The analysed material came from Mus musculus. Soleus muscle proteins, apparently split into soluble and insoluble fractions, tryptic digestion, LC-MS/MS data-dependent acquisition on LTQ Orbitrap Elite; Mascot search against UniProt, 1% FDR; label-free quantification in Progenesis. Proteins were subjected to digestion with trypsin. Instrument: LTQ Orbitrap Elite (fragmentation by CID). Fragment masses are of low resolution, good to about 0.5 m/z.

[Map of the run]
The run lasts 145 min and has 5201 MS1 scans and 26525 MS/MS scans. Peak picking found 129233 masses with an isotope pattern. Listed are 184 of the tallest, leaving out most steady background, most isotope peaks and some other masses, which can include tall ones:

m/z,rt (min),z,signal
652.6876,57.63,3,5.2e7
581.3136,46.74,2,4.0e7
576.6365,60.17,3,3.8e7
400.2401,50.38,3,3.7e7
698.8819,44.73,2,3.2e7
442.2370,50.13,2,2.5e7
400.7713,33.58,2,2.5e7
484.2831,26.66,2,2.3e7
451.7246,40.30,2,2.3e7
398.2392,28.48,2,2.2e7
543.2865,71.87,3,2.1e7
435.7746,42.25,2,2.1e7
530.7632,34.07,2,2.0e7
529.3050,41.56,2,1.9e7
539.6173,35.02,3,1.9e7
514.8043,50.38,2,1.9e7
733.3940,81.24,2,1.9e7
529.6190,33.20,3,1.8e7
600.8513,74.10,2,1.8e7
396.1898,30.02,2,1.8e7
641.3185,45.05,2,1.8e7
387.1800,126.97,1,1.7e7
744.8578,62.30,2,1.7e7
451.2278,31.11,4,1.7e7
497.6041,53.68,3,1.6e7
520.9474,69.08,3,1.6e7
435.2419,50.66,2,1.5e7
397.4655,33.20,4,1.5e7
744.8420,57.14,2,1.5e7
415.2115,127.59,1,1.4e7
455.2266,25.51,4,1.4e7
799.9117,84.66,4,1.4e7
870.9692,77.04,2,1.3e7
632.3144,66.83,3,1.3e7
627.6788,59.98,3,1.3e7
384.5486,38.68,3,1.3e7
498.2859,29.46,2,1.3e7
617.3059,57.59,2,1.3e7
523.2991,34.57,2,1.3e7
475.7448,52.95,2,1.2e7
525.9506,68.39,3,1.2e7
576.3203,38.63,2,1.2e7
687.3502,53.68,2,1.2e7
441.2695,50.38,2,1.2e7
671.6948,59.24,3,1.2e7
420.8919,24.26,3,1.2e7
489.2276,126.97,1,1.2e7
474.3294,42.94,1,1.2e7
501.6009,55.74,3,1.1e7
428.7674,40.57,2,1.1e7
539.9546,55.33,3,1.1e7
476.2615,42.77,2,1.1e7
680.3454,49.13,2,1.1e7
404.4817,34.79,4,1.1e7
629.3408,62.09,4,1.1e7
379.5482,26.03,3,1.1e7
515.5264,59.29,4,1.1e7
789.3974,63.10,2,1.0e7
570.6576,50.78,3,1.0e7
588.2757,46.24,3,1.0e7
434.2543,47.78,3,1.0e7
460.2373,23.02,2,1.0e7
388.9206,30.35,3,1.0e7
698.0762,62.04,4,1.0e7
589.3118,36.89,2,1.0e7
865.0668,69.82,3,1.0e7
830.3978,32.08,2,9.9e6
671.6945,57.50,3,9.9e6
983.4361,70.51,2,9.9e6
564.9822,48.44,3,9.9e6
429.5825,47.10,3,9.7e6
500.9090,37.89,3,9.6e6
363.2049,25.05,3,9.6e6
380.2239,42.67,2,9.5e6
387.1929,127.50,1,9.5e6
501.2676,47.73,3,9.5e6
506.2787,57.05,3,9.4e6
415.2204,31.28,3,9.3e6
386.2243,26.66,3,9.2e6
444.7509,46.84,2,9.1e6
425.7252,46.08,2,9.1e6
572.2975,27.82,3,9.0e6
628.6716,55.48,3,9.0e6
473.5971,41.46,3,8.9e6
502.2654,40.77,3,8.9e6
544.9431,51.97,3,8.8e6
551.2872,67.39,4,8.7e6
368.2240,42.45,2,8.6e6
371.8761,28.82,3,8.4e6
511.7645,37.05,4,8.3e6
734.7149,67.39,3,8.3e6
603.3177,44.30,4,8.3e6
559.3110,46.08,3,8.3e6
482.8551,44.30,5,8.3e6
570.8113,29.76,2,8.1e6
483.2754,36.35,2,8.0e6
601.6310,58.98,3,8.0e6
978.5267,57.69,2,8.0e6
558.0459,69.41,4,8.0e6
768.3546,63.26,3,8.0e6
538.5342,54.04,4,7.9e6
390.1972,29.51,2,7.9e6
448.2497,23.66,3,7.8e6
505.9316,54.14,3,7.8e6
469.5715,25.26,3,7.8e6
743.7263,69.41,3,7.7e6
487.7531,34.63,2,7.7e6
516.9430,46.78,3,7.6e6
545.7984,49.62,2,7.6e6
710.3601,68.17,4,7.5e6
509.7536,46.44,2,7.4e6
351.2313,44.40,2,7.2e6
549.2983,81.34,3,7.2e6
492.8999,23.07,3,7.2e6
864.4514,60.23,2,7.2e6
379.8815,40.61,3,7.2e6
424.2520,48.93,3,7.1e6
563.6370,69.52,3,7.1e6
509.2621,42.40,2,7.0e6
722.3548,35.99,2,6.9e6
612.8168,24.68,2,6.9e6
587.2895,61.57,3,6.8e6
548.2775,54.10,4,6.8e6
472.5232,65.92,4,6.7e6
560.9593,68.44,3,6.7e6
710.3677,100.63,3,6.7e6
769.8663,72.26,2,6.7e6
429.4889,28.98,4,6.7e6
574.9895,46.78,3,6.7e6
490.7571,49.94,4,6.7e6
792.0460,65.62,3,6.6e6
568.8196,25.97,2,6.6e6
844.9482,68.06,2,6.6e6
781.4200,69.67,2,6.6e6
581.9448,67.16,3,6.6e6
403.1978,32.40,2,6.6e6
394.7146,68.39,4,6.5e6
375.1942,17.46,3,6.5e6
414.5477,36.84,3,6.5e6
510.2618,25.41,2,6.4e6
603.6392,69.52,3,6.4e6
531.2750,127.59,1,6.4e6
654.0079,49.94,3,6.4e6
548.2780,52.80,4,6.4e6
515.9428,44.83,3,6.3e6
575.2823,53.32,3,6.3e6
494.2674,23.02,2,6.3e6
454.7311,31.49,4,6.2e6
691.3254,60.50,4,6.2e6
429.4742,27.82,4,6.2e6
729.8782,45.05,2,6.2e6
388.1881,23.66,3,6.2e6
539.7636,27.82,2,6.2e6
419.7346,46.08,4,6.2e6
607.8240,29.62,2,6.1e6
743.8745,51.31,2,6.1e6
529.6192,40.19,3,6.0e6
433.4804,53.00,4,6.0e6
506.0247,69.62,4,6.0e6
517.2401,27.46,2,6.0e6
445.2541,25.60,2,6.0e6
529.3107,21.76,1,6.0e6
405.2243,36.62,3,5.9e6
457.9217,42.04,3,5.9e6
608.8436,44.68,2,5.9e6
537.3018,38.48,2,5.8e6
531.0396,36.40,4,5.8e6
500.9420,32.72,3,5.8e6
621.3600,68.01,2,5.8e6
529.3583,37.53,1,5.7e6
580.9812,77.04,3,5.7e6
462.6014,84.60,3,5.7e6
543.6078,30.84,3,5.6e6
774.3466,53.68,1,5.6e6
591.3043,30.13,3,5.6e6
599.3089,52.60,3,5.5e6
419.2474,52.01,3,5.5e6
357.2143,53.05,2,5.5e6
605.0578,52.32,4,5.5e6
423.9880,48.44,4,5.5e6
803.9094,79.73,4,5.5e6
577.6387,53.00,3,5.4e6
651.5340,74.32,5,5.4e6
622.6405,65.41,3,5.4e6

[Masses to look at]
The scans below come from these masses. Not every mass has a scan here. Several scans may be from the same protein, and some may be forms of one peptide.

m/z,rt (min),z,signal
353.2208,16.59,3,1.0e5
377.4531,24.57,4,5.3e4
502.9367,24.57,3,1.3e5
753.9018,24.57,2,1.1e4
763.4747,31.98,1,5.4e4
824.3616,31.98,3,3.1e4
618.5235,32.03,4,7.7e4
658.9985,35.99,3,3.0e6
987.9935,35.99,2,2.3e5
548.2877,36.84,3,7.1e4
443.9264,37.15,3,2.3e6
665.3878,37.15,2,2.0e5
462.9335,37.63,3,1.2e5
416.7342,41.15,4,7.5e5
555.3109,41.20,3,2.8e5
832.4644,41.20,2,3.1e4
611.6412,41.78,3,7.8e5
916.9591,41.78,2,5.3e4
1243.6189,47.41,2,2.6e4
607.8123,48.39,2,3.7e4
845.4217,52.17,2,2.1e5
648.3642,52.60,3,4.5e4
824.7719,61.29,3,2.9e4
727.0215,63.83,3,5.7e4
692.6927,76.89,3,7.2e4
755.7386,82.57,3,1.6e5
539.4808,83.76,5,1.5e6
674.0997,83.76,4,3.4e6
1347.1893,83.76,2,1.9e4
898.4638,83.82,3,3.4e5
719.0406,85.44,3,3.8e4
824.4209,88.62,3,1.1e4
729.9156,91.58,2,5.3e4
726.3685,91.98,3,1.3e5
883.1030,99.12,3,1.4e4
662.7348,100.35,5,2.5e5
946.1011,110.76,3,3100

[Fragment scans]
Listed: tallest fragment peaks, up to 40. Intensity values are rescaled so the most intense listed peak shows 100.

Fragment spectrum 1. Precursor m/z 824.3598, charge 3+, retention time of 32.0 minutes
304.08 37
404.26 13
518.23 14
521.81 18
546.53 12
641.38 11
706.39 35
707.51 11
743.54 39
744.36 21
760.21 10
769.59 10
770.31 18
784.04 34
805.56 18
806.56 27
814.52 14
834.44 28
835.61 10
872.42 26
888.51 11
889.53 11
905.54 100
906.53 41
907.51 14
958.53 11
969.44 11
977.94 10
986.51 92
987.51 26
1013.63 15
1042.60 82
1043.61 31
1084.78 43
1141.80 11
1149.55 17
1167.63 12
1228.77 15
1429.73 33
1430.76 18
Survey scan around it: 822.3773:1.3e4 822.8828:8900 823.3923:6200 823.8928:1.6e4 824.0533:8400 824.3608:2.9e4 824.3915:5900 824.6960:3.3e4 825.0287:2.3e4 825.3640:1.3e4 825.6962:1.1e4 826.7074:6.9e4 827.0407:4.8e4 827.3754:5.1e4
Fragment annotation:
y2 +ER: 304.08
y5 +C[Carbamidomethyl]IE: 706.39
y6 +Q: 834.44
y7 +A: 905.54
y8 +H: 1042.60
y8++: 521.81
y9 +V: 1141.80
y10 +S: 1228.77
y12++ +PC[Carbamidomethyl]: 743.54
b3 +SC[Carbamidomethyl]R: 404.26
b4 +N: 518.23
b7 +PEQ: 872.42
b8 +N: 986.51
b12: 1429.73
b13++ +H: 784.04
b18++: 1084.78
y7-NH3: 888.51
b8-NH3: 969.44
a8: 958.53
y5 13C: 707.51
y6 13C: 835.61
y7 13C: 906.53
b8 13C: 987.51
y8 13C: 1043.61
b12 13C: 1430.76
Candidate peptides:
#1 SC[Carbamidomethyl]RNPEQNPC[Carbamidomethyl]SVHAQC[Carbamidomethyl]IEER, 0.99

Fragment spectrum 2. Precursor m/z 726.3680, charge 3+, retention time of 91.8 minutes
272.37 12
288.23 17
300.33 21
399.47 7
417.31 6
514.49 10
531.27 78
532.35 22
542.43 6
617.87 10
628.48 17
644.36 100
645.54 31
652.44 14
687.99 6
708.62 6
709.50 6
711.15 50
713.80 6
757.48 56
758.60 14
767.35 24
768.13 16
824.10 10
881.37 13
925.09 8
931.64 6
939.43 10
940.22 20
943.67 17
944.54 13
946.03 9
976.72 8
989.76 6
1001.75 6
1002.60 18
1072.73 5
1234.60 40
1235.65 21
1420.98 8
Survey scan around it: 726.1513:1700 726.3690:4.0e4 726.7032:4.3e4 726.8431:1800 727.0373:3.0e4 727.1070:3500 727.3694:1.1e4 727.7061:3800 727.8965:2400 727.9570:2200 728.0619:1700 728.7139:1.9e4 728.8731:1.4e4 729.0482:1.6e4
Fragment annotation:
y2 +IR: 288.23
y3 +E: 417.31
y4 +N: 531.27
y5 +L: 644.36
y6 +L: 757.48
y7 +W: 943.67
y8 +E: 1072.73
y15++: 939.43
b2 +[Carbamidomethyl]-LE: 300.33
b10: 1234.60
b10++: 617.87
b12++ +WL: 767.35
b13++ +L: 824.10
b14++ +N: 881.37
b11++ or y11++: 711.15
y4 13C: 532.35
y5 13C: 645.54
y6 13C: 758.60
b10 13C: 1235.65
Candidate peptides:
#1 [Carbamidomethyl]-LEQAEKGYEEWLLNEIR, 0.65
#2 LE[Carbamidomethyl]QAEKGYEEWLLNEIR, 0.05
Too few site-determining ions to place the modification firmly.

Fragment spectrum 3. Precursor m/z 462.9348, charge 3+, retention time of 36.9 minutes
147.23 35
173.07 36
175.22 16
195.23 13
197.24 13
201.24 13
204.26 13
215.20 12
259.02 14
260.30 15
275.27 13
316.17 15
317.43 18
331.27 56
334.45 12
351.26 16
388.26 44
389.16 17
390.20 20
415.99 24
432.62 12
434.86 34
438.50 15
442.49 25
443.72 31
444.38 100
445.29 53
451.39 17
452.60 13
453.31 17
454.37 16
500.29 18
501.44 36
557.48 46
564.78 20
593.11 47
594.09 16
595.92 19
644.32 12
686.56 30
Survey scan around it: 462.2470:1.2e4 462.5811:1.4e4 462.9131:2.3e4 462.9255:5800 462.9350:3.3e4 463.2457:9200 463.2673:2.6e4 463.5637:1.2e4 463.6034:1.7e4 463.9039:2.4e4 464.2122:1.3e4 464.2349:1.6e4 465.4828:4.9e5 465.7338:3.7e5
Fragment annotation:
y1 +K: 147.23
y2 +L: 260.30
y3 +A: 331.27
y4 +I: 444.38
y5 +L: 557.48
y6 +E: 686.56
b5++: 351.26
b6++ +E: 415.99
Candidate peptides:
#1 [Carbamidomethyl]-KKEEEELIALK, 0.25
#2 KK[Carbamidomethyl]EEEELIALK, 0.20
#3 K[Carbamidomethyl]KEEEELIALK, 0.15
Too few site-determining ions to place the modification firmly.

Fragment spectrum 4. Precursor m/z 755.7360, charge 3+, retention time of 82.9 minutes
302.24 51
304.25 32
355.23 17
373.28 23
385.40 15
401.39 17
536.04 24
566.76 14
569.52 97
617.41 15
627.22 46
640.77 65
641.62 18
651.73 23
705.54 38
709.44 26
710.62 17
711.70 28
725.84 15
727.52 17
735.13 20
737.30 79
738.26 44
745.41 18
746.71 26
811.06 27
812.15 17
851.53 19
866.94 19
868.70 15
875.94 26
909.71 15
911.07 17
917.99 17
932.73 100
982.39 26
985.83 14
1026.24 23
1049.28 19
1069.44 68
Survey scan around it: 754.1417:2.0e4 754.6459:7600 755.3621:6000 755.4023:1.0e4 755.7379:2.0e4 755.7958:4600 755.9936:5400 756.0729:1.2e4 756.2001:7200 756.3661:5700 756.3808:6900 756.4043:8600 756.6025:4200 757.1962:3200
Fragment annotation:
y2 +ER: 304.25
y5 +SPE: 617.41
y6 +K: 745.41
y10: 1069.44
y12++ +PL: 640.77
y15++ +LVE: 811.06
y16++ +Q[Deamidated]: 875.94
y17++ +D: 932.73
y18++ +V: 982.39
b3 +MGL: 302.24
b4 +V: 401.39
b17++: 868.70
y6-H2O: 727.52
y6++ or a4: 373.28
b12++ or b6-H2O: 627.22
Candidate peptides:
#1 MGLVDQ[Deamidated]LVEPLGPGIKSPEER, 0.25

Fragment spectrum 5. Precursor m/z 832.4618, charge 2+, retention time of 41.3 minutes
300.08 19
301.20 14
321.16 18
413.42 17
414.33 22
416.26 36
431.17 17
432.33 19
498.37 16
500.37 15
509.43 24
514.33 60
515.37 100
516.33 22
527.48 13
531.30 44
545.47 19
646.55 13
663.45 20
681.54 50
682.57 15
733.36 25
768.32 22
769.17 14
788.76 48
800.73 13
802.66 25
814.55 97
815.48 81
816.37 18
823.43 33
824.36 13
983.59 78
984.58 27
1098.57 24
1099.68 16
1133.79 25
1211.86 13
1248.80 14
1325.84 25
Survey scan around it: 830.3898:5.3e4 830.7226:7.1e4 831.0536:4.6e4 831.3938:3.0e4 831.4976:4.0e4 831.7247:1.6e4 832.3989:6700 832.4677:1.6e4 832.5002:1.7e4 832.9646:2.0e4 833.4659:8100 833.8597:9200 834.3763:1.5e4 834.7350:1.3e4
Fragment annotation:
y3 +KLR: 416.26
y4 +D: 531.30
y5 +D: 646.55
y6 +S: 733.36
y8 +HL: 983.59
y9 +D: 1098.57
y10 +I: 1211.86
y11 +N: 1325.84
y13++ +PL: 768.32
b6: 681.54
b10: 1133.79
b11 +D: 1248.80
y4-NH3: 514.33
b3-H2O: 321.16
b6-H2O or y11++: 663.45
precursor-H2O++: 823.43
b6 13C: 682.57
y8 13C: 984.58
y9 13C: 1099.68
Candidate peptides:
#1 KPLNIDHLSDDKLR, 0.99

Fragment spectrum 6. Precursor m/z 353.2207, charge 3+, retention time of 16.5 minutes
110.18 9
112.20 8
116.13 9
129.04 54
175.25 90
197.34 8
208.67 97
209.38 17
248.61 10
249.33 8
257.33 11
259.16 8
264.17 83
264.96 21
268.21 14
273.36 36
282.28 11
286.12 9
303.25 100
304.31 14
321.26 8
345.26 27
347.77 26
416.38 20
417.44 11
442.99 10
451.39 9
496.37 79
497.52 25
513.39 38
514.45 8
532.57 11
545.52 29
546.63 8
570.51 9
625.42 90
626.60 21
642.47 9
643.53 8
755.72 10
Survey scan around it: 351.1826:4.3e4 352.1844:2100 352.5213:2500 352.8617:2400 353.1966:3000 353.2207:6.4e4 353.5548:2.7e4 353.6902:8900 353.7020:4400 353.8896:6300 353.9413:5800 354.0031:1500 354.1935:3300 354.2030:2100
Fragment annotation: none
Candidate peptides: no peptide assigned

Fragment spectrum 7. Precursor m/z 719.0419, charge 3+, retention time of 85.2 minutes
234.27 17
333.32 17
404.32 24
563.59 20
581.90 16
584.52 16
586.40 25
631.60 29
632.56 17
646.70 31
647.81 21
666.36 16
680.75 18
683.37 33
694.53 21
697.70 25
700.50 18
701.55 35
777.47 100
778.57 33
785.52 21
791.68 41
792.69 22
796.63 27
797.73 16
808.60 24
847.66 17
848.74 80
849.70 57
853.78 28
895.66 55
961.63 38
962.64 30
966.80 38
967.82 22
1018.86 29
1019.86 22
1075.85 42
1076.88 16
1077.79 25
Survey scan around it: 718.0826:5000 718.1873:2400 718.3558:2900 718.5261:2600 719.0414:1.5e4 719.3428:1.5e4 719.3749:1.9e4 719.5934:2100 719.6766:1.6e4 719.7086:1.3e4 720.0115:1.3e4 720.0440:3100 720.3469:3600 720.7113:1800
Fragment annotation:
y2 +E[Carbamidomethyl]K: 333.32
y3 +A: 404.32
y5 +EI: 646.70
y6 +M: 777.47
y7 +A: 848.74
y8 +L: 961.63
y9 +N: 1075.85
y12++ +GNI: 680.75
y14++ +PI: 785.52
b5: 586.40
b6 +P: 683.37
b7 +I: 796.63
b8 +G: 853.78
y6 13C: 778.57
b7 13C: 797.73
y8 13C: 962.64
y9 13C: 1076.88
Candidate peptides:
#1 LNKDDPIGNINLAMEIAE[Carbamidomethyl]K, 0.40
#2 LNKDDPIGNINLAMEIAEK[Carbamidomethyl], 0.15
#3 LNKDDPIGNINLAME[Carbamidomethyl]IAEK, 0.10
#4 LNKDDPIGNINLAM[Carbamidomethyl]EIAEK, 0.05
Too few site-determining ions to place the modification firmly.

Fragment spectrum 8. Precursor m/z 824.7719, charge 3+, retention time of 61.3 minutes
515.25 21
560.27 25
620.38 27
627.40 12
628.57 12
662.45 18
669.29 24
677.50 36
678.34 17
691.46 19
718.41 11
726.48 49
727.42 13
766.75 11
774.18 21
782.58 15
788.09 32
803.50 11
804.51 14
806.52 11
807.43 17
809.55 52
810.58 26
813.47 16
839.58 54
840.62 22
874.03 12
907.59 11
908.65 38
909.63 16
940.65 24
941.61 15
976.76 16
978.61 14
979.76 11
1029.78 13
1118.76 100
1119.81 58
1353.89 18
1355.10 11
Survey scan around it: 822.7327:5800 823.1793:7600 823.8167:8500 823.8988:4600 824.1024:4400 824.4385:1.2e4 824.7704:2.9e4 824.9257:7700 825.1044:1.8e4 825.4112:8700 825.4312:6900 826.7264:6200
Fragment annotation:
y6: 662.45
y7 +F: 809.55
y8 +V: 908.65
y10 +PI: 1118.76
y14++: 766.75
b5: 627.40
b6 +V: 726.48
b7 +I: 839.58
b8 +T: 940.65
b12: 1353.89
b12++: 677.50
b14++ +PI: 782.58
b6 13C: 727.42
y7 13C: 810.58
b7 13C: 840.62
y8 13C: 909.63
b8 13C: 941.61
y10 13C: 1119.81
Candidate peptides:
#1 RNENLVITGNNQPIVFQQGTTK selected as M+1, 0.55
#2 RNENLVITGN[Deamidated]NQPIVFQQGTTK, 0.10
#3 RNENLVITGNN[Deamidated]QPIVFQQGTTK, 0.10

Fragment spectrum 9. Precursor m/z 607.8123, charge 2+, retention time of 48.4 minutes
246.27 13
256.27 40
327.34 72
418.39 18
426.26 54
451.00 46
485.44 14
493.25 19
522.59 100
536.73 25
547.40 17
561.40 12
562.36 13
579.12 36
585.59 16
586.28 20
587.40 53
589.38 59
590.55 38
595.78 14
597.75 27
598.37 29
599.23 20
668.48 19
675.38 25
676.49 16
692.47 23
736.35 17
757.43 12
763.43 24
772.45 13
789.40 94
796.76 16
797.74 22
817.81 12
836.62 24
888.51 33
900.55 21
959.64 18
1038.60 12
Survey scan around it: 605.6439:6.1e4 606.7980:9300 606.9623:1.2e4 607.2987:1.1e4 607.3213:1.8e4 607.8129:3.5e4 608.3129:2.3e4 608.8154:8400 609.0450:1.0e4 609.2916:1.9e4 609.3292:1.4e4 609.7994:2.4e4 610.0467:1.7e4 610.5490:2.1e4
Fragment annotation:
y3 +NER: 418.39
y4 +E: 547.40
y5 +Q: 675.38
y6 +N: 789.40
y7 +V: 888.51
y8 +A: 959.64
b2 +[Carbamyl]-VL: 256.27
b3 +A: 327.34
b4 +V: 426.26
b6 +NQ: 668.48
y6-NH3: 772.45
Candidate peptides:
#1 [Carbamyl]-VLAVNQENER, 0.85

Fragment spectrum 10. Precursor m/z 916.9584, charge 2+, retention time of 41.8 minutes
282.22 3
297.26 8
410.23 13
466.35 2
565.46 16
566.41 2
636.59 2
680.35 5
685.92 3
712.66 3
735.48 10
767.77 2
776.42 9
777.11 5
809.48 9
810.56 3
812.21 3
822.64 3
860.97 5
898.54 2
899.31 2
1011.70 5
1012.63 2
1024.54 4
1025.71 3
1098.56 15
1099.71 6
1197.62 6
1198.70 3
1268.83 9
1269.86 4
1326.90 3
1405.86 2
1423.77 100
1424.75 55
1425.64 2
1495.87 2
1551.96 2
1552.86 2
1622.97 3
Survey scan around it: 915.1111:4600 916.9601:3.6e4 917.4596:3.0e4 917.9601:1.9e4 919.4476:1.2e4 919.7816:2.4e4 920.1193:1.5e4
Fragment annotation:
y3 +QYR: 466.35
y4 +V: 565.46
y5 +D: 680.35
y6 +E: 809.48
y8 +SD: 1011.70
y9 +S: 1098.56
y10 +V: 1197.62
y11 +E: 1326.90
y12 +P: 1423.77
y12++: 712.66
y13 +K: 1551.96
y13++: 776.42
y14 +A: 1622.97
y14++: 812.21
b3 +LPA: 282.22
b4 +K: 410.23
b6 +PE: 636.59
b7 +V: 735.48
b8 +S: 822.64
b10 +SD: 1024.54
b12 +ED: 1268.83
b14 +VQ: 1495.87
y12-H2O: 1405.86
y4 13C: 566.41
y6 13C: 810.56
y8 13C: 1012.63
b10 13C: 1025.71
y9 13C: 1099.71
y10 13C: 1198.70
b12 13C: 1269.86
y12 13C: 1424.75
y13 13C: 1552.86
Candidate peptides:
#1 LPAKPEVSSDEDVQYR, 0.99

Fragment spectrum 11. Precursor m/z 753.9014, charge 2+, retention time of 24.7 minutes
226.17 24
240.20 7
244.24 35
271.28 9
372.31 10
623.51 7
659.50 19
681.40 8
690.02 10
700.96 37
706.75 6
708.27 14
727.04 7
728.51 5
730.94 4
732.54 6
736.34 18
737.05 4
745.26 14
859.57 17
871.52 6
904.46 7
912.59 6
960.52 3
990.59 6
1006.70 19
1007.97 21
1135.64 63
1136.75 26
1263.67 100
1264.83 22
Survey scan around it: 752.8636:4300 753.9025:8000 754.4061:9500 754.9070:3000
Fragment annotation:
y2 +PK: 244.24
b2 +NR: 271.28
b6: 659.50
b8 +TV: 859.57
b9 +F: 1006.70
b11 +EK: 1263.67
y2-H2O: 226.17
y8-NH3: 960.52
b11-H2O++: 623.51
a7: 732.54
b3 or y3: 372.31
y10 or b10: 1135.64
precursor-H2O++: 745.26
b11 13C: 1264.83
Candidate peptides:
#1 NRTGTETVFEKPK, 0.99

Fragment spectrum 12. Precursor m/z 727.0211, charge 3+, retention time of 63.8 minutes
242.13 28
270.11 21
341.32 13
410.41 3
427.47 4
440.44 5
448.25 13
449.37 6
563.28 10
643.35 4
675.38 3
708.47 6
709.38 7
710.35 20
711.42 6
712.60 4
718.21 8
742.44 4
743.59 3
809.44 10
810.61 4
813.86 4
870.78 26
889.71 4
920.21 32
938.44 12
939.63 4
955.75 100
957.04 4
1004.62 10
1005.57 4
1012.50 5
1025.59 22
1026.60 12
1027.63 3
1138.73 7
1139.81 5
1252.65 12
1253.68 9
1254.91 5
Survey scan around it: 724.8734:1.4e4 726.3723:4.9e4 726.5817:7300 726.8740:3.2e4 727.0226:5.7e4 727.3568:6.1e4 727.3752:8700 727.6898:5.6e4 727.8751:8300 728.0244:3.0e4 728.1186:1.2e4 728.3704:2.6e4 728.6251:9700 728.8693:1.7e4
Fragment annotation:
y8++: 563.28
y12++: 813.86
y13++ +N: 870.78
y14++ +V: 920.21
y15++ +A: 955.75
y16+++ +L: 675.38
b2 +[Carbamidomethyl]-VL: 270.11
b3 +A: 341.32
b4 +V: 440.44
b15++: 938.44
y5-NH3: 708.47
a2: 242.13
Candidate peptides:
#1 [Carbamidomethyl]-VLAVNQENERLMEEYER, 0.35

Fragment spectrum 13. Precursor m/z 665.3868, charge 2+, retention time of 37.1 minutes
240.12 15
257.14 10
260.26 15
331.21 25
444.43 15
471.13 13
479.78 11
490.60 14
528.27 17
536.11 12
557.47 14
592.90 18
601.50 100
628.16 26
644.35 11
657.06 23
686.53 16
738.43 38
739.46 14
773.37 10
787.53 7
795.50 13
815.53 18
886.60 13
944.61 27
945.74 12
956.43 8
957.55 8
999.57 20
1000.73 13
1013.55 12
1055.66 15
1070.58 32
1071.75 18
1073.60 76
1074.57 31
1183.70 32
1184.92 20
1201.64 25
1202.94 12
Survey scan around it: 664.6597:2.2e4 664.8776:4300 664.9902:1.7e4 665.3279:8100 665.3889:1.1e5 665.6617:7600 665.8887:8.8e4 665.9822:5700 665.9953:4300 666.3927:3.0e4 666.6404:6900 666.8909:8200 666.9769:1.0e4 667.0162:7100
Fragment annotation:
y2 +LK: 260.26
y3 +A: 331.21
y4 +I: 444.43
y5 +L: 557.47
y6 +E: 686.53
y7 +E: 815.53
y8 +E: 944.61
y9 +E: 1073.60
y10 +K: 1201.64
y10++: 601.50
b2 +KK: 257.14
b5 +EEE: 644.35
b6 +E: 773.37
b7 +L: 886.60
b8 +I: 999.57
b9 +A: 1070.58
b10 +L: 1183.70
y9-H2O: 1055.66
b2-NH3: 240.12
y8 13C: 945.74
b8 13C: 1000.73
b9 13C: 1071.75
y9 13C: 1074.57
Candidate peptides:
#1 KKEEEELIALK, 0.99

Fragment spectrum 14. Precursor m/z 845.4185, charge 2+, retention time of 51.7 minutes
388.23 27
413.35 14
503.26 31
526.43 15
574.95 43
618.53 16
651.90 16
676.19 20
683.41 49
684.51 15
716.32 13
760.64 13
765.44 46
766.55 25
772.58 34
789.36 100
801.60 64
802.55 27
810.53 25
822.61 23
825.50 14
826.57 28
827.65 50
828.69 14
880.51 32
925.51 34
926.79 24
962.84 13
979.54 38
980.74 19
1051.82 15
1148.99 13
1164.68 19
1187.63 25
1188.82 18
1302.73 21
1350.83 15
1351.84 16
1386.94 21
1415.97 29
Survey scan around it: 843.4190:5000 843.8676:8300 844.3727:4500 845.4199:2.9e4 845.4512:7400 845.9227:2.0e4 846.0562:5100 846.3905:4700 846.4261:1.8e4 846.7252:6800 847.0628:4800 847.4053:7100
Fragment annotation:
y3 +IQK: 388.23
y4 +D: 503.26
y5 +D: 618.53
y6 +F: 765.44
y7 +D: 880.51
y8 +V: 979.54
y9 +K[Carbamidomethyl]: 1164.68
y11 +GE: 1350.83
y11++: 676.19
y13++ +PE: 789.36
b5: 526.43
b7 +K[Carbamidomethyl]V: 810.53
b8 +D: 925.51
b10 +FD: 1187.63
b11 +D: 1302.73
b11++: 651.90
b13++ +IQ: 772.58
a6: 683.41
y6 13C: 766.55
y8 13C: 980.74
b10 13C: 1188.82
y11 13C: 1351.84
Candidate peptides:
#1 IPEGEK[Carbamidomethyl]VDFDDIQK, 0.75

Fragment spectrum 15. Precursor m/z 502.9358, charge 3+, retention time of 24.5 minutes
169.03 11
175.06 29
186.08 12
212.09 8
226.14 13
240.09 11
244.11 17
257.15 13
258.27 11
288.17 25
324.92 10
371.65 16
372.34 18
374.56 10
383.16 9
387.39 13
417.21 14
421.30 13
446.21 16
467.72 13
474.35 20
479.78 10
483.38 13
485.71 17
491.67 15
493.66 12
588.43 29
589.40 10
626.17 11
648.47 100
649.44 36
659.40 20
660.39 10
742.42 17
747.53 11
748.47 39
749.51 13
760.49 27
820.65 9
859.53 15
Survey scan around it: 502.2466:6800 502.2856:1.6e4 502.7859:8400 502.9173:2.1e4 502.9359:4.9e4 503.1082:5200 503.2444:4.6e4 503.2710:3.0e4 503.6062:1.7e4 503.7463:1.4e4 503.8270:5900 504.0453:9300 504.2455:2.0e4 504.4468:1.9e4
Fragment annotation:
y5: 648.47
y5++: 324.92
y6 +V: 747.53
y6++: 374.56
b6: 659.40
b7 +T: 760.49
b8 +V: 859.53
y4-H2O: 483.38
b7-H2O: 742.42
y2 or y6-H2O+++: 244.11
y3 or b3: 372.34
y5 13C: 649.44
b6 13C: 660.39
Candidate peptides:
#1 NRTGTETVFEKPK, 0.90

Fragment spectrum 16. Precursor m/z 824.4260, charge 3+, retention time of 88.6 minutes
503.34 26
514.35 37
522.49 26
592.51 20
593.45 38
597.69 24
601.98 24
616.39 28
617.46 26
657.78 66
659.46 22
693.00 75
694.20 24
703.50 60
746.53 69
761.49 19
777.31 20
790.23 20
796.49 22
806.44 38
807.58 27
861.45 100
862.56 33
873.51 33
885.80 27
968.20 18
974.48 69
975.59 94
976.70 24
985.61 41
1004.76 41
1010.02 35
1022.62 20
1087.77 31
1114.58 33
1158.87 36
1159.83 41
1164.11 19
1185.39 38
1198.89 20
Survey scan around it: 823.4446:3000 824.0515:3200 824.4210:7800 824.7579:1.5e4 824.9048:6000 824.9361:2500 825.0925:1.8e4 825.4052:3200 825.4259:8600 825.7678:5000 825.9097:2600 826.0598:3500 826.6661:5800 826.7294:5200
Fragment annotation:
y4: 522.49
y5 +H: 659.46
y6 +S: 746.53
y7 +D: 861.45
y8 +I: 974.48
y9 +L: 1087.77
y10 +A: 1158.87
b9++: 593.45
b10++ +Q: 657.78
b11++ +A: 693.00
b13++ +LI: 806.44
b16++ +DSH: 975.59
y7 13C: 862.56
Candidate peptides:
#1 [Carbamidomethyl]-RQNKDLMELQALIDSHFEAR, 0.15
#2 RQNKDLM[Carbamidomethyl]ELQALIDSHFEAR, 0.10
#3 RQNK[Carbamidomethyl]DLMELQALIDSHFEAR, 0.05
Too few site-determining ions to place the modification firmly.

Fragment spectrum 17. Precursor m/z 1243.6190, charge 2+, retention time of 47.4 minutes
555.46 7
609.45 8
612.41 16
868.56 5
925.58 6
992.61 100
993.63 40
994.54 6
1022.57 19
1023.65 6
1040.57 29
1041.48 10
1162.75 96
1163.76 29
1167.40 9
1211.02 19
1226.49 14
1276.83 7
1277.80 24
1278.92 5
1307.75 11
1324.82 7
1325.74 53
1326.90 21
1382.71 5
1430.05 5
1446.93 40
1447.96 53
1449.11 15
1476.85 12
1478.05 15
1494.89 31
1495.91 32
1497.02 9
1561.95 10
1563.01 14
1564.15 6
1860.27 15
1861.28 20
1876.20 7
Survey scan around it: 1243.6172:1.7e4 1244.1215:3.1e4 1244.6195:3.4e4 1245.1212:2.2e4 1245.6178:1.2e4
Fragment annotation:
y5: 555.46
y6 +G: 612.41
y10: 992.61
y12 +GL: 1162.75
y13 +N: 1276.83
y15 +GL: 1446.93
y16 +D: 1561.95
y19 +P[Oxidation]GK: 1860.27
b11: 925.58
b12 +D: 1040.57
b15 +GLN: 1324.82
b17 +GL: 1494.89
y15-NH3: 1430.05
b8-H2O: 609.45
b12-H2O: 1022.57
b15-NH3: 1307.75
b17-H2O: 1476.85
y10 13C: 993.63
b12 13C: 1041.48
y12 13C: 1163.76
b17 13C: 1495.91
y19 13C: 1861.28
Candidate peptides:
#1 GPP[Oxidation]GSAGSP[Oxidation]GKDGLNGLP[Oxidation]GPIGPP[Oxidation]GP[Oxidation]R, 0.20
#2 GPP[Oxidation]GSAGSP[Oxidation]GKDGLNGLP[Oxidation]GPIGP[Oxidation]P[Oxidation]GPR, 0.10
Too few site-determining ions to place the modification firmly.

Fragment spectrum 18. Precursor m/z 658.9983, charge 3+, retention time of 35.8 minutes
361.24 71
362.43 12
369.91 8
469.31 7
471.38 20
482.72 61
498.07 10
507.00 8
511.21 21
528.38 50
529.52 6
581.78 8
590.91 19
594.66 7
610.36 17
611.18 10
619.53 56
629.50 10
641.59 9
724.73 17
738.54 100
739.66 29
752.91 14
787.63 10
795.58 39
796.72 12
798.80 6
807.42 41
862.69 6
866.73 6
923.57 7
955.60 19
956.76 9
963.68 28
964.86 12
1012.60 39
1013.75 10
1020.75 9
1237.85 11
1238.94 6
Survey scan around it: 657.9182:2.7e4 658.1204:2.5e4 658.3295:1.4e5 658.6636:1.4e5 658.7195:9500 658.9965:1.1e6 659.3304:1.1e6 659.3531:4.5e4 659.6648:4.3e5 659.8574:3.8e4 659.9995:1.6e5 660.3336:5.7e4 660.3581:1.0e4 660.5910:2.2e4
Fragment annotation:
y5: 471.38
y6 +G: 528.38
y7 +I: 641.59
y8 +P: 738.54
y8++: 369.91
y9 +G: 795.58
y10 +A: 866.73
y11 +P: 963.68
y11++: 482.72
y12 +G: 1020.75
y12++: 511.21
b6: 629.50
b10: 955.60
b11 +G: 1012.60
b11++: 507.00
b13++ +PA: 590.91
b14++ +G: 619.53
b16++ +PI: 724.73
b17++ +G: 752.91
b10-H2O++: 469.31
b11-H2O++: 498.07
b14-H2O++: 610.36
y6 13C: 529.52
y8 13C: 739.66
y9 13C: 796.72
b10 13C: 956.76
y11 13C: 964.86
b11 13C: 1013.75
Candidate peptides:
#1 NGDRGETGPAGPAGPIGPAGAR, 0.90

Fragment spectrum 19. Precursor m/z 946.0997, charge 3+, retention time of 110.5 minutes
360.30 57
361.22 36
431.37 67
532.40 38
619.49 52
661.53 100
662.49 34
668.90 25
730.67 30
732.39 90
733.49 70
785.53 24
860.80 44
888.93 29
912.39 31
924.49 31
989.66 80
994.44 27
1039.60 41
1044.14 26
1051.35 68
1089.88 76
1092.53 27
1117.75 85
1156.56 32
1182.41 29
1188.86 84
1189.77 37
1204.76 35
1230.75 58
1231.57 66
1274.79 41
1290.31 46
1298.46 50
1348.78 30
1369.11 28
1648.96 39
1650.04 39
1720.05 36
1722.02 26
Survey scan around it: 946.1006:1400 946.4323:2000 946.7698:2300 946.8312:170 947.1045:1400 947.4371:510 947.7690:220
Fragment annotation:
y3 +ANR: 360.30
y4 +A: 431.37
y5 +T: 532.40
y6 +E: 661.53
y7 +A: 732.39
y9 +EQ: 989.66
y11 +GA: 1117.75
y12 +A: 1188.86
y19++: 1051.35
y21++ +YV: 1182.41
y23++ +MT: 1298.46
b13: 1648.96
b14 +A: 1720.05
b15++ +G: 888.93
b16++ +A: 924.49
b23++: 1274.79
b18-H2O++: 1044.14
b14++ or y8: 860.80
y6 13C: 662.49
y12 13C: 1189.77
b13 13C: 1650.04
Candidate peptides:
#1 [Carbamidomethyl]-AIMTYVSC[Carbamidomethyl]FYHAFAGAEQAETAANR, 0.50
#2 AIM[Carbamidomethyl]TYVSC[Carbamidomethyl]FYHAFAGAEQAETAANR, 0.15
Too few site-determining ions to place the modification firmly.

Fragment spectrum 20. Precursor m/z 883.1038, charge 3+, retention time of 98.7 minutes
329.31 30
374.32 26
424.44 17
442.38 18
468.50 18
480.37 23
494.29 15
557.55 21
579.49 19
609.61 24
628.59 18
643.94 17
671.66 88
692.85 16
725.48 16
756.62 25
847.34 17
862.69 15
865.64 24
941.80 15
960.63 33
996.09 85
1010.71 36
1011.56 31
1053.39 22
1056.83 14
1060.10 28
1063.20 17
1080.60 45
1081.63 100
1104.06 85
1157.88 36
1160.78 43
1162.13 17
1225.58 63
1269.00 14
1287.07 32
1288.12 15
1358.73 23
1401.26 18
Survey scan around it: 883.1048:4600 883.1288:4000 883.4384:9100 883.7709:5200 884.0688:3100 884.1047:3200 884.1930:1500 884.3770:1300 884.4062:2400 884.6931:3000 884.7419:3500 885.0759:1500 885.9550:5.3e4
Fragment annotation:
y4: 480.37
y5 +E: 609.61
y6 +F: 756.62
y7 +K[Carbamidomethyl]: 941.80
y8 +D: 1056.83
y9 +T: 1157.88
y9++: 579.49
y10 +E: 1287.07
y10++: 643.94
y16++: 1010.71
b3 +AKE: 329.31
b4 +L: 442.38
b5 +W: 628.59
b4-H2O: 424.44
b6-H2O: 725.48
y10 13C: 1288.12
Candidate peptides:
#1 AKELWDTLYQLETDK[Carbamidomethyl]FEFGEK, 0.30

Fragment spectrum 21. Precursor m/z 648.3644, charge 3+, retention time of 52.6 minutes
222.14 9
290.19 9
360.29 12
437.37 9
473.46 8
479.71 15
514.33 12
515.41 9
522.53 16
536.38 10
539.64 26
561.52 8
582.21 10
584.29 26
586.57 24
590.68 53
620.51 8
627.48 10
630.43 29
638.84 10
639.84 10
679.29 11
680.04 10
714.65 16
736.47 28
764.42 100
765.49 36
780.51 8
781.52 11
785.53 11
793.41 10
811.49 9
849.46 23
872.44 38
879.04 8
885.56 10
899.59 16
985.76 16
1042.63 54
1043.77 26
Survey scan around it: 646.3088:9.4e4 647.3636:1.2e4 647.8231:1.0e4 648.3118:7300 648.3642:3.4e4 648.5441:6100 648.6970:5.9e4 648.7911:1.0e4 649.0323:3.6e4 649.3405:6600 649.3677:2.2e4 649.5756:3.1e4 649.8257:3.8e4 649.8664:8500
Fragment annotation:
y3 +NVK: 360.29
y4 +L: 473.46
y5 +I: 586.57
y6 +Q: 714.65
y7 +A: 785.53
y8 +S: 872.44
y9 +L: 985.76
y10 +G: 1042.63
y11++ +H: 590.68
b4: 627.48
b5 +H: 764.42
b7++ +HG: 479.71
b8++ +L: 536.38
b11++ +SAQ: 679.29
b14++ +ILN: 849.46
b5 13C: 765.49
y10 13C: 1043.77
Candidate peptides:
#1 [Carbamidomethyl]-LRNWHHGLSAQILNVK, 0.60
#2 LRNWH[Carbamidomethyl]HGLSAQILNVK, 0.10
Too few site-determining ions to place the modification firmly.

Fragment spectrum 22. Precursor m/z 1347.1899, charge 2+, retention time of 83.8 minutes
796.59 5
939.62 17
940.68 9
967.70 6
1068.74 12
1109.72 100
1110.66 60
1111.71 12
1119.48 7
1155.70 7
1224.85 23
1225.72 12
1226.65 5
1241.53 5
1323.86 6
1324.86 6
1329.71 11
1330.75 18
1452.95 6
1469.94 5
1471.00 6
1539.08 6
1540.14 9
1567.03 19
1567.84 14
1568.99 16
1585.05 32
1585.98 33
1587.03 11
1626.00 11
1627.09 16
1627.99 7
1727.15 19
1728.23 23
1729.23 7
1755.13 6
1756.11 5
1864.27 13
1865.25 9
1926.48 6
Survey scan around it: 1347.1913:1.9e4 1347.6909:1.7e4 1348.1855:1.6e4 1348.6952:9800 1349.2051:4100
Fragment annotation:
y10: 1109.72
y11 +D: 1224.85
y13 +WK: 1539.08
y14 +S: 1626.00
y15 +T: 1727.15
y16 +H: 1864.27
b8: 967.70
b9 +T: 1068.74
b10 +S: 1155.70
b12 +WK: 1469.94
b13 +D: 1585.05
b15 +GL: 1755.13
b11-H2O: 1323.86
b12-NH3: 1452.95
b13-H2O: 1567.03
y8 or a8: 939.62
y10 13C: 1110.66
y11 13C: 1225.72
b13-H2O 13C: 1567.84
b13 13C: 1585.98
y15 13C: 1728.23
b15 13C: 1756.11
y16 13C: 1865.25
Candidate peptides:
#1 NVNIQNFHTSWKDGLGLC[Carbamidomethyl]ALIHR, 0.90

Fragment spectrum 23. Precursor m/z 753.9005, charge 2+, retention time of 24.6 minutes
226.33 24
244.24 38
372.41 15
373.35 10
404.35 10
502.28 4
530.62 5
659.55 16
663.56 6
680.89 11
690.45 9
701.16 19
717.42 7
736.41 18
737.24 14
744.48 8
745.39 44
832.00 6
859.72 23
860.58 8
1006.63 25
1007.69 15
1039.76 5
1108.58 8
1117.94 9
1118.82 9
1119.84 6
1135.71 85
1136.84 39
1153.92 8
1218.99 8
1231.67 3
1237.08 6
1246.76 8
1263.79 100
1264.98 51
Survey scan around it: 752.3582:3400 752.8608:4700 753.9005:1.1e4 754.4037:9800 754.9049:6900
The same precursor as scan 11 and at about the same time. The peaks in common include scan 11's b6, b8, b9, b11 and y2.
Fragment annotation:
y2 +PK: 244.24
y10: 1135.71
b6: 659.55
b8 +TV: 859.72
b9 +F: 1006.63
b11 +EK: 1263.79
b12++ +P: 680.89
y2-H2O: 226.33
b11-NH3: 1246.76
a5: 502.28
y3 or b3: 372.41
precursor-H2O++: 745.39
b8 13C: 860.58
b9 13C: 1007.69
y10 13C: 1136.84
b11 13C: 1264.98
Candidate peptides:
#1 NRTGTETVFEKPK, 0.99

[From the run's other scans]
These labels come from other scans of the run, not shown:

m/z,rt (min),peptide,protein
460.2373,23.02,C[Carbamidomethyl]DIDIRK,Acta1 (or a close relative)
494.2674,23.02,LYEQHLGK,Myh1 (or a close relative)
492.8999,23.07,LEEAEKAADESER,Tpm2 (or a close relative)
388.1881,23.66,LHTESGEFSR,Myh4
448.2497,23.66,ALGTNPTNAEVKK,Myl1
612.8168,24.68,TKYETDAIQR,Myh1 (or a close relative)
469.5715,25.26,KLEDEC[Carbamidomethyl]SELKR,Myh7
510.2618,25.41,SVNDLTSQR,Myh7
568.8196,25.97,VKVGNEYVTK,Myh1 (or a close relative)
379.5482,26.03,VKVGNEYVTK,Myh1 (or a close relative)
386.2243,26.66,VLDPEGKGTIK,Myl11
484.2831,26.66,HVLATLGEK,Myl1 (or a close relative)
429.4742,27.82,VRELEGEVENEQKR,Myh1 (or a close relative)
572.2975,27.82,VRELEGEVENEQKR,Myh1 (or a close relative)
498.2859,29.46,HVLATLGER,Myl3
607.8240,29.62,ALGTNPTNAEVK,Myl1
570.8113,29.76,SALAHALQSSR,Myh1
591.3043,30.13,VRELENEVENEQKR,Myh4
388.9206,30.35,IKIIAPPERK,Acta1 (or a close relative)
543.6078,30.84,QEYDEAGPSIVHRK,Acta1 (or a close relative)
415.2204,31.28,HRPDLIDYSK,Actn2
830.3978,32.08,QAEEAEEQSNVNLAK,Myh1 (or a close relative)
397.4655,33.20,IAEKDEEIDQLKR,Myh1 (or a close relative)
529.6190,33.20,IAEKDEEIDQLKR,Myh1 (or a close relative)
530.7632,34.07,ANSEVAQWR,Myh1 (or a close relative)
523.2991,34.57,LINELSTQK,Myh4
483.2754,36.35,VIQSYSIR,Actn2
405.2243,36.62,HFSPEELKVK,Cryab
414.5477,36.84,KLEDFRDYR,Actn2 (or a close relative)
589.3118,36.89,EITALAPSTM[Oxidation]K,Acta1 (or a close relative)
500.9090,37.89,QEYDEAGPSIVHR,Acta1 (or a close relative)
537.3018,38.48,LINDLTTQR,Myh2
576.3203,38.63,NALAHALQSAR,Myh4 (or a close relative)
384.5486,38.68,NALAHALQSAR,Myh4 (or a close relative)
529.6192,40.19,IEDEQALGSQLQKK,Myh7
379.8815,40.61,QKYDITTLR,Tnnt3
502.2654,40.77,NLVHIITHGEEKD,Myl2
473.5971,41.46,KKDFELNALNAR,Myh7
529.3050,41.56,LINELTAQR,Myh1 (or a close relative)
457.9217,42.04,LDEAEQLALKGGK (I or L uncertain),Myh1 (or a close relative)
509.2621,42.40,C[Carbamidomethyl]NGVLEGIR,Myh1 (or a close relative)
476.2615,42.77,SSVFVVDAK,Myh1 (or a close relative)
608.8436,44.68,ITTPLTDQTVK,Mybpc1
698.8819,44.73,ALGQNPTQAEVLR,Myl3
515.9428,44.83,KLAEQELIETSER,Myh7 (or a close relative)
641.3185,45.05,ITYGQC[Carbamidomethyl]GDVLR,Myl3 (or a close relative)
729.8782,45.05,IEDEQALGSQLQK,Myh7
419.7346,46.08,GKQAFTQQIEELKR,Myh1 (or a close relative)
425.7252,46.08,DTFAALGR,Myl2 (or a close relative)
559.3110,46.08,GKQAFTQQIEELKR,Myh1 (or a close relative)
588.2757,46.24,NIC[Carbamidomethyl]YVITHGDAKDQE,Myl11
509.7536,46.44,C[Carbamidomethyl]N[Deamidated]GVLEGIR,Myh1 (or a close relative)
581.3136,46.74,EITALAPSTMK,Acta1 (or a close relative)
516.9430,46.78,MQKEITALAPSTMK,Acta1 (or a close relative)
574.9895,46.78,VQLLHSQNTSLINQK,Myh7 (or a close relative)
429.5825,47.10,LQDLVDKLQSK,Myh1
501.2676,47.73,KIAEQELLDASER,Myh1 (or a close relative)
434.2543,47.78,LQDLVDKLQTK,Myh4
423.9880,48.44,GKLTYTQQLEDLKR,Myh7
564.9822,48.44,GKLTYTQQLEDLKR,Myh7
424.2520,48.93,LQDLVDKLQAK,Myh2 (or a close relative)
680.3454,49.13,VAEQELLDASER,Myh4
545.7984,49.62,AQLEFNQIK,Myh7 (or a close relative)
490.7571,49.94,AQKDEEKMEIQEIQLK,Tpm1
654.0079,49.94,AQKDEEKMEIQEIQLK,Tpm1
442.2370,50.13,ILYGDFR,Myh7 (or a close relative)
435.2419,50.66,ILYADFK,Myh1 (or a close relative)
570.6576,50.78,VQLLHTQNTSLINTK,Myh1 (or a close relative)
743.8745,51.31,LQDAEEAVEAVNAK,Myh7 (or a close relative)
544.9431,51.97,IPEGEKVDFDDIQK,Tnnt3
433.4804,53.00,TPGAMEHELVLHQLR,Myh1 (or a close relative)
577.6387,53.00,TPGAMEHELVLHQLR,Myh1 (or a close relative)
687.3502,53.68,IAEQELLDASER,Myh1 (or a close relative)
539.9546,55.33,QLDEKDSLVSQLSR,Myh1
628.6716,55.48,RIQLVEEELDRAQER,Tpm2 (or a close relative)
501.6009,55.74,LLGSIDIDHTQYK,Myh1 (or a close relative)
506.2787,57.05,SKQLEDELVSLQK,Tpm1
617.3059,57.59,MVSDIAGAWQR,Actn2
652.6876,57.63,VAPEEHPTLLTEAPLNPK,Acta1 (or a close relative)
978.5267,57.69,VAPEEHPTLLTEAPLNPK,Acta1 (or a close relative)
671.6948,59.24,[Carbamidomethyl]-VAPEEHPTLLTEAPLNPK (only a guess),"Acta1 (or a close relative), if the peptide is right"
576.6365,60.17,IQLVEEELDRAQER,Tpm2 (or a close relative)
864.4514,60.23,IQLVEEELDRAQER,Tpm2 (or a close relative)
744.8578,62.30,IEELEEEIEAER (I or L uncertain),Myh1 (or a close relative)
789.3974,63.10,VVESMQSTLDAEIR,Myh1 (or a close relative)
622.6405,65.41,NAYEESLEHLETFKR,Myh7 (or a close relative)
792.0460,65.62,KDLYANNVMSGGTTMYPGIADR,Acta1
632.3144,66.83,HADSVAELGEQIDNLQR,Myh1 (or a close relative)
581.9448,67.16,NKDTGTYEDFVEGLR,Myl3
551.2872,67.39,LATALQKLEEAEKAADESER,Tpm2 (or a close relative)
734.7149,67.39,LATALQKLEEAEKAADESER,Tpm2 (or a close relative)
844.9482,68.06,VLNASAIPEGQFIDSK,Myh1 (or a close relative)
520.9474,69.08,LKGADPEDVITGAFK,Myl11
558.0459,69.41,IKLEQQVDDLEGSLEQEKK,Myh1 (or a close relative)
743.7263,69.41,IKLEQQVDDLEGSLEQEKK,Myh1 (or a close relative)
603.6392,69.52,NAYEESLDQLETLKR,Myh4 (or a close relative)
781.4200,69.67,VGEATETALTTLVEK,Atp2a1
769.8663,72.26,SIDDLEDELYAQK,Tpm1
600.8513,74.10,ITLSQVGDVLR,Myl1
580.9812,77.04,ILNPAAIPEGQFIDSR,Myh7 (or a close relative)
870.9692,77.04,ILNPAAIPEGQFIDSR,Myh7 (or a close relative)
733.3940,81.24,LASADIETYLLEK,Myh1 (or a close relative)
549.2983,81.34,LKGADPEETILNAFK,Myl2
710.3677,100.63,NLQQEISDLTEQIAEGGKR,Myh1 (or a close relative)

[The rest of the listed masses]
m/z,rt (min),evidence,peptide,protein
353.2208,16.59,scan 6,unassigned,-
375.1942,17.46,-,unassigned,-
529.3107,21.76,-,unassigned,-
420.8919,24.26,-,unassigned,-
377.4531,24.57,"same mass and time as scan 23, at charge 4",NRTGTETVFEKPK,Mustn1
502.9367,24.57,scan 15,NRTGTETVFEKPK,Mustn1
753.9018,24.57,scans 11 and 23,NRTGTETVFEKPK,Mustn1
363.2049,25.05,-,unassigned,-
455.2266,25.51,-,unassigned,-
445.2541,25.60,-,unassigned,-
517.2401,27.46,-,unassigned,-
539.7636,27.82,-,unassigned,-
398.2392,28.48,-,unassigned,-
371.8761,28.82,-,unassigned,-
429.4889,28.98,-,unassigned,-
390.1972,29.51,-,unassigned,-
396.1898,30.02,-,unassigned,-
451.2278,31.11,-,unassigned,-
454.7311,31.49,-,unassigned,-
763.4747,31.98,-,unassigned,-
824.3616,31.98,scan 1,SC[Carbamidomethyl]RNPEQNPC[Carbamidomethyl]SVHAQC[Carbamidomethyl]IEER,Thbs4
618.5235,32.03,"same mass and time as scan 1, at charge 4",SC[Carbamidomethyl]RNPEQNPC[Carbamidomethyl]SVHAQC[Carbamidomethyl]IEER,Thbs4
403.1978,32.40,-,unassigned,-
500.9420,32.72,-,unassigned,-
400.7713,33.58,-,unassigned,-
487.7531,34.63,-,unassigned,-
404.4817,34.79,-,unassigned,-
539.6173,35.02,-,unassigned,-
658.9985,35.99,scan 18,NGDRGETGPAGPAGPIGPAGAR,Col1a1
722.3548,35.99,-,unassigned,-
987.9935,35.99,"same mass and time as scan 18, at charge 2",NGDRGETGPAGPAGPIGPAGAR,Col1a1
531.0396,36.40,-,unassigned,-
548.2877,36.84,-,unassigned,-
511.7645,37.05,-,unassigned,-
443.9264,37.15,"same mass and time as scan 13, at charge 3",KKEEEELIALK,Tnnt3 (or a close relative)
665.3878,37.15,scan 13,KKEEEELIALK,Tnnt3 (or a close relative)
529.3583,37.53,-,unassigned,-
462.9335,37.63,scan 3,[Carbamidomethyl]-KKEEEELIALK (only a guess),"Tnnt3 (or a close relative), if the peptide is right"
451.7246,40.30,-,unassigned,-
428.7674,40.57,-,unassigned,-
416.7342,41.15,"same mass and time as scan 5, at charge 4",KPLNIDHLSDDKLR,Tnnt3
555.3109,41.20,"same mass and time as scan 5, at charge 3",KPLNIDHLSDDKLR,Tnnt3
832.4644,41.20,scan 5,KPLNIDHLSDDKLR,Tnnt3
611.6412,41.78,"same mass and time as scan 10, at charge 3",LPAKPEVSSDEDVQYR,Hadha
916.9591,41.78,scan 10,LPAKPEVSSDEDVQYR,Hadha
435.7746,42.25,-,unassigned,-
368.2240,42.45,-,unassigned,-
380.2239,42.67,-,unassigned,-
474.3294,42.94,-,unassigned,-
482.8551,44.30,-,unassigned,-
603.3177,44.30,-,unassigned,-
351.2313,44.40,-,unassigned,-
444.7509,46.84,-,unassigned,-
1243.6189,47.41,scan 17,GPP[Oxidation]GSAGSP[Oxidation]GKDGLNGLP[Oxidation]GPIGPP[Oxidation]GP[Oxidation]R (only a guess),"Col1a1, if the peptide is right"
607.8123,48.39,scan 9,[Carbamyl]-VLAVNQENER,Actn2
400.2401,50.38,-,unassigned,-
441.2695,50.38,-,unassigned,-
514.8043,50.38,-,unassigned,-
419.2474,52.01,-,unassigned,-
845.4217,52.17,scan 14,IPEGEK[Carbamidomethyl]VDFDDIQK (uncertain),"Tnnt3, if the peptide is right"
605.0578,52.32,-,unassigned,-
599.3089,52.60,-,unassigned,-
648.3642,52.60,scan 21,[Carbamidomethyl]-LRNWHHGLSAQILNVK (uncertain),"Ldb3, if the peptide is right"
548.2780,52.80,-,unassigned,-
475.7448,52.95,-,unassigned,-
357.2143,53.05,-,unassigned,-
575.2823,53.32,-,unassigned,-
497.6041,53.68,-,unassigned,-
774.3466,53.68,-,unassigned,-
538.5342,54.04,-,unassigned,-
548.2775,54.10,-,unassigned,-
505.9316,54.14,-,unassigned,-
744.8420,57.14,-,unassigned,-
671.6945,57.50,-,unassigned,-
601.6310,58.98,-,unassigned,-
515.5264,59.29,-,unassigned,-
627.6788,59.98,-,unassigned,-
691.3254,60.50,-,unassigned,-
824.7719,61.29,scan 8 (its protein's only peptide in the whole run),RNENLVITGNNQPIVFQQGTTK selected as M+1 (uncertain),"Sgcb, if the peptide is right (rests on one peptide)"
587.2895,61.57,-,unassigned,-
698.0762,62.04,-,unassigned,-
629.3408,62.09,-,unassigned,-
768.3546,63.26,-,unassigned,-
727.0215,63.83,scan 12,[Carbamidomethyl]-VLAVNQENERLMEEYER (only a guess),"Actn2, if the peptide is right"
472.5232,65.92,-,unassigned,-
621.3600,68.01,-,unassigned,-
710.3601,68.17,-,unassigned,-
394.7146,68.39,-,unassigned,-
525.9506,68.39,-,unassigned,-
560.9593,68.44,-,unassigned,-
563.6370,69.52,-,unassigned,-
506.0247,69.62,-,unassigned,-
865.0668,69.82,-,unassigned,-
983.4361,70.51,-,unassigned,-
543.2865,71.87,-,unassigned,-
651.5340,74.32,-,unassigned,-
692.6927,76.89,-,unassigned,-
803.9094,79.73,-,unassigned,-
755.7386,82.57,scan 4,MGLVDQ[Deamidated]LVEPLGPGIKSPEER (only a guess),"Hadha, if the peptide is right"
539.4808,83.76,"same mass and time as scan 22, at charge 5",NVNIQNFHTSWKDGLGLC[Carbamidomethyl]ALIHR,Actn2
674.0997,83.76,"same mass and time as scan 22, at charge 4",NVNIQNFHTSWKDGLGLC[Carbamidomethyl]ALIHR,Actn2
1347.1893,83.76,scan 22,NVNIQNFHTSWKDGLGLC[Carbamidomethyl]ALIHR,Actn2
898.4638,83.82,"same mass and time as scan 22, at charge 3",NVNIQNFHTSWKDGLGLC[Carbamidomethyl]ALIHR,Actn2
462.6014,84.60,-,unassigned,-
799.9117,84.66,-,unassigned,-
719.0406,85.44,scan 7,LNKDDPIGNINLAMEIAE[Carbamidomethyl]K (only a guess),"Actn2, if the peptide is right"
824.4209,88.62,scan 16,[Carbamidomethyl]-RQNKDLMELQALIDSHFEAR (only a guess),"Tnnt3, if the peptide is right"
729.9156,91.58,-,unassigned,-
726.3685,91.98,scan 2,[Carbamidomethyl]-LEQAEKGYEEWLLNEIR (uncertain),"Actn2 (or a close relative), if the peptide is right"
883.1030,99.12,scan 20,AKELWDTLYQLETDK[Carbamidomethyl]FEFGEK (only a guess),"Tnnt3, if the peptide is right"
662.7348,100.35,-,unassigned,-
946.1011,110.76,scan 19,[Carbamidomethyl]-AIMTYVSC[Carbamidomethyl]FYHAFAGAEQAETAANR (only a guess),"Actn2 (or a close relative), if the peptide is right"
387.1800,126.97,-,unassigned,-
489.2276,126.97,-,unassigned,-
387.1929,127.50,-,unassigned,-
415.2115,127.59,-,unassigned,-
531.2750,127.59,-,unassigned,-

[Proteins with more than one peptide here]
- Scans 5 and 13: 2 peptides of Troponin T, fast skeletal muscle (Tnnt3, Q9QZ47). These scans cover residues 97-107 and 198-211 of its 272 residues. 1 of the peptides could also come from a close relative. Scans 3, 14, 16 and 20 may belong here too.
- Scans 9 and 22: 2 peptides of Alpha-actinin-2 (Actn2, Q9JI91). These scans cover residues 170-192 and 272-281 of its 894 residues. Scans 2, 7, 12 and 19 may belong here too.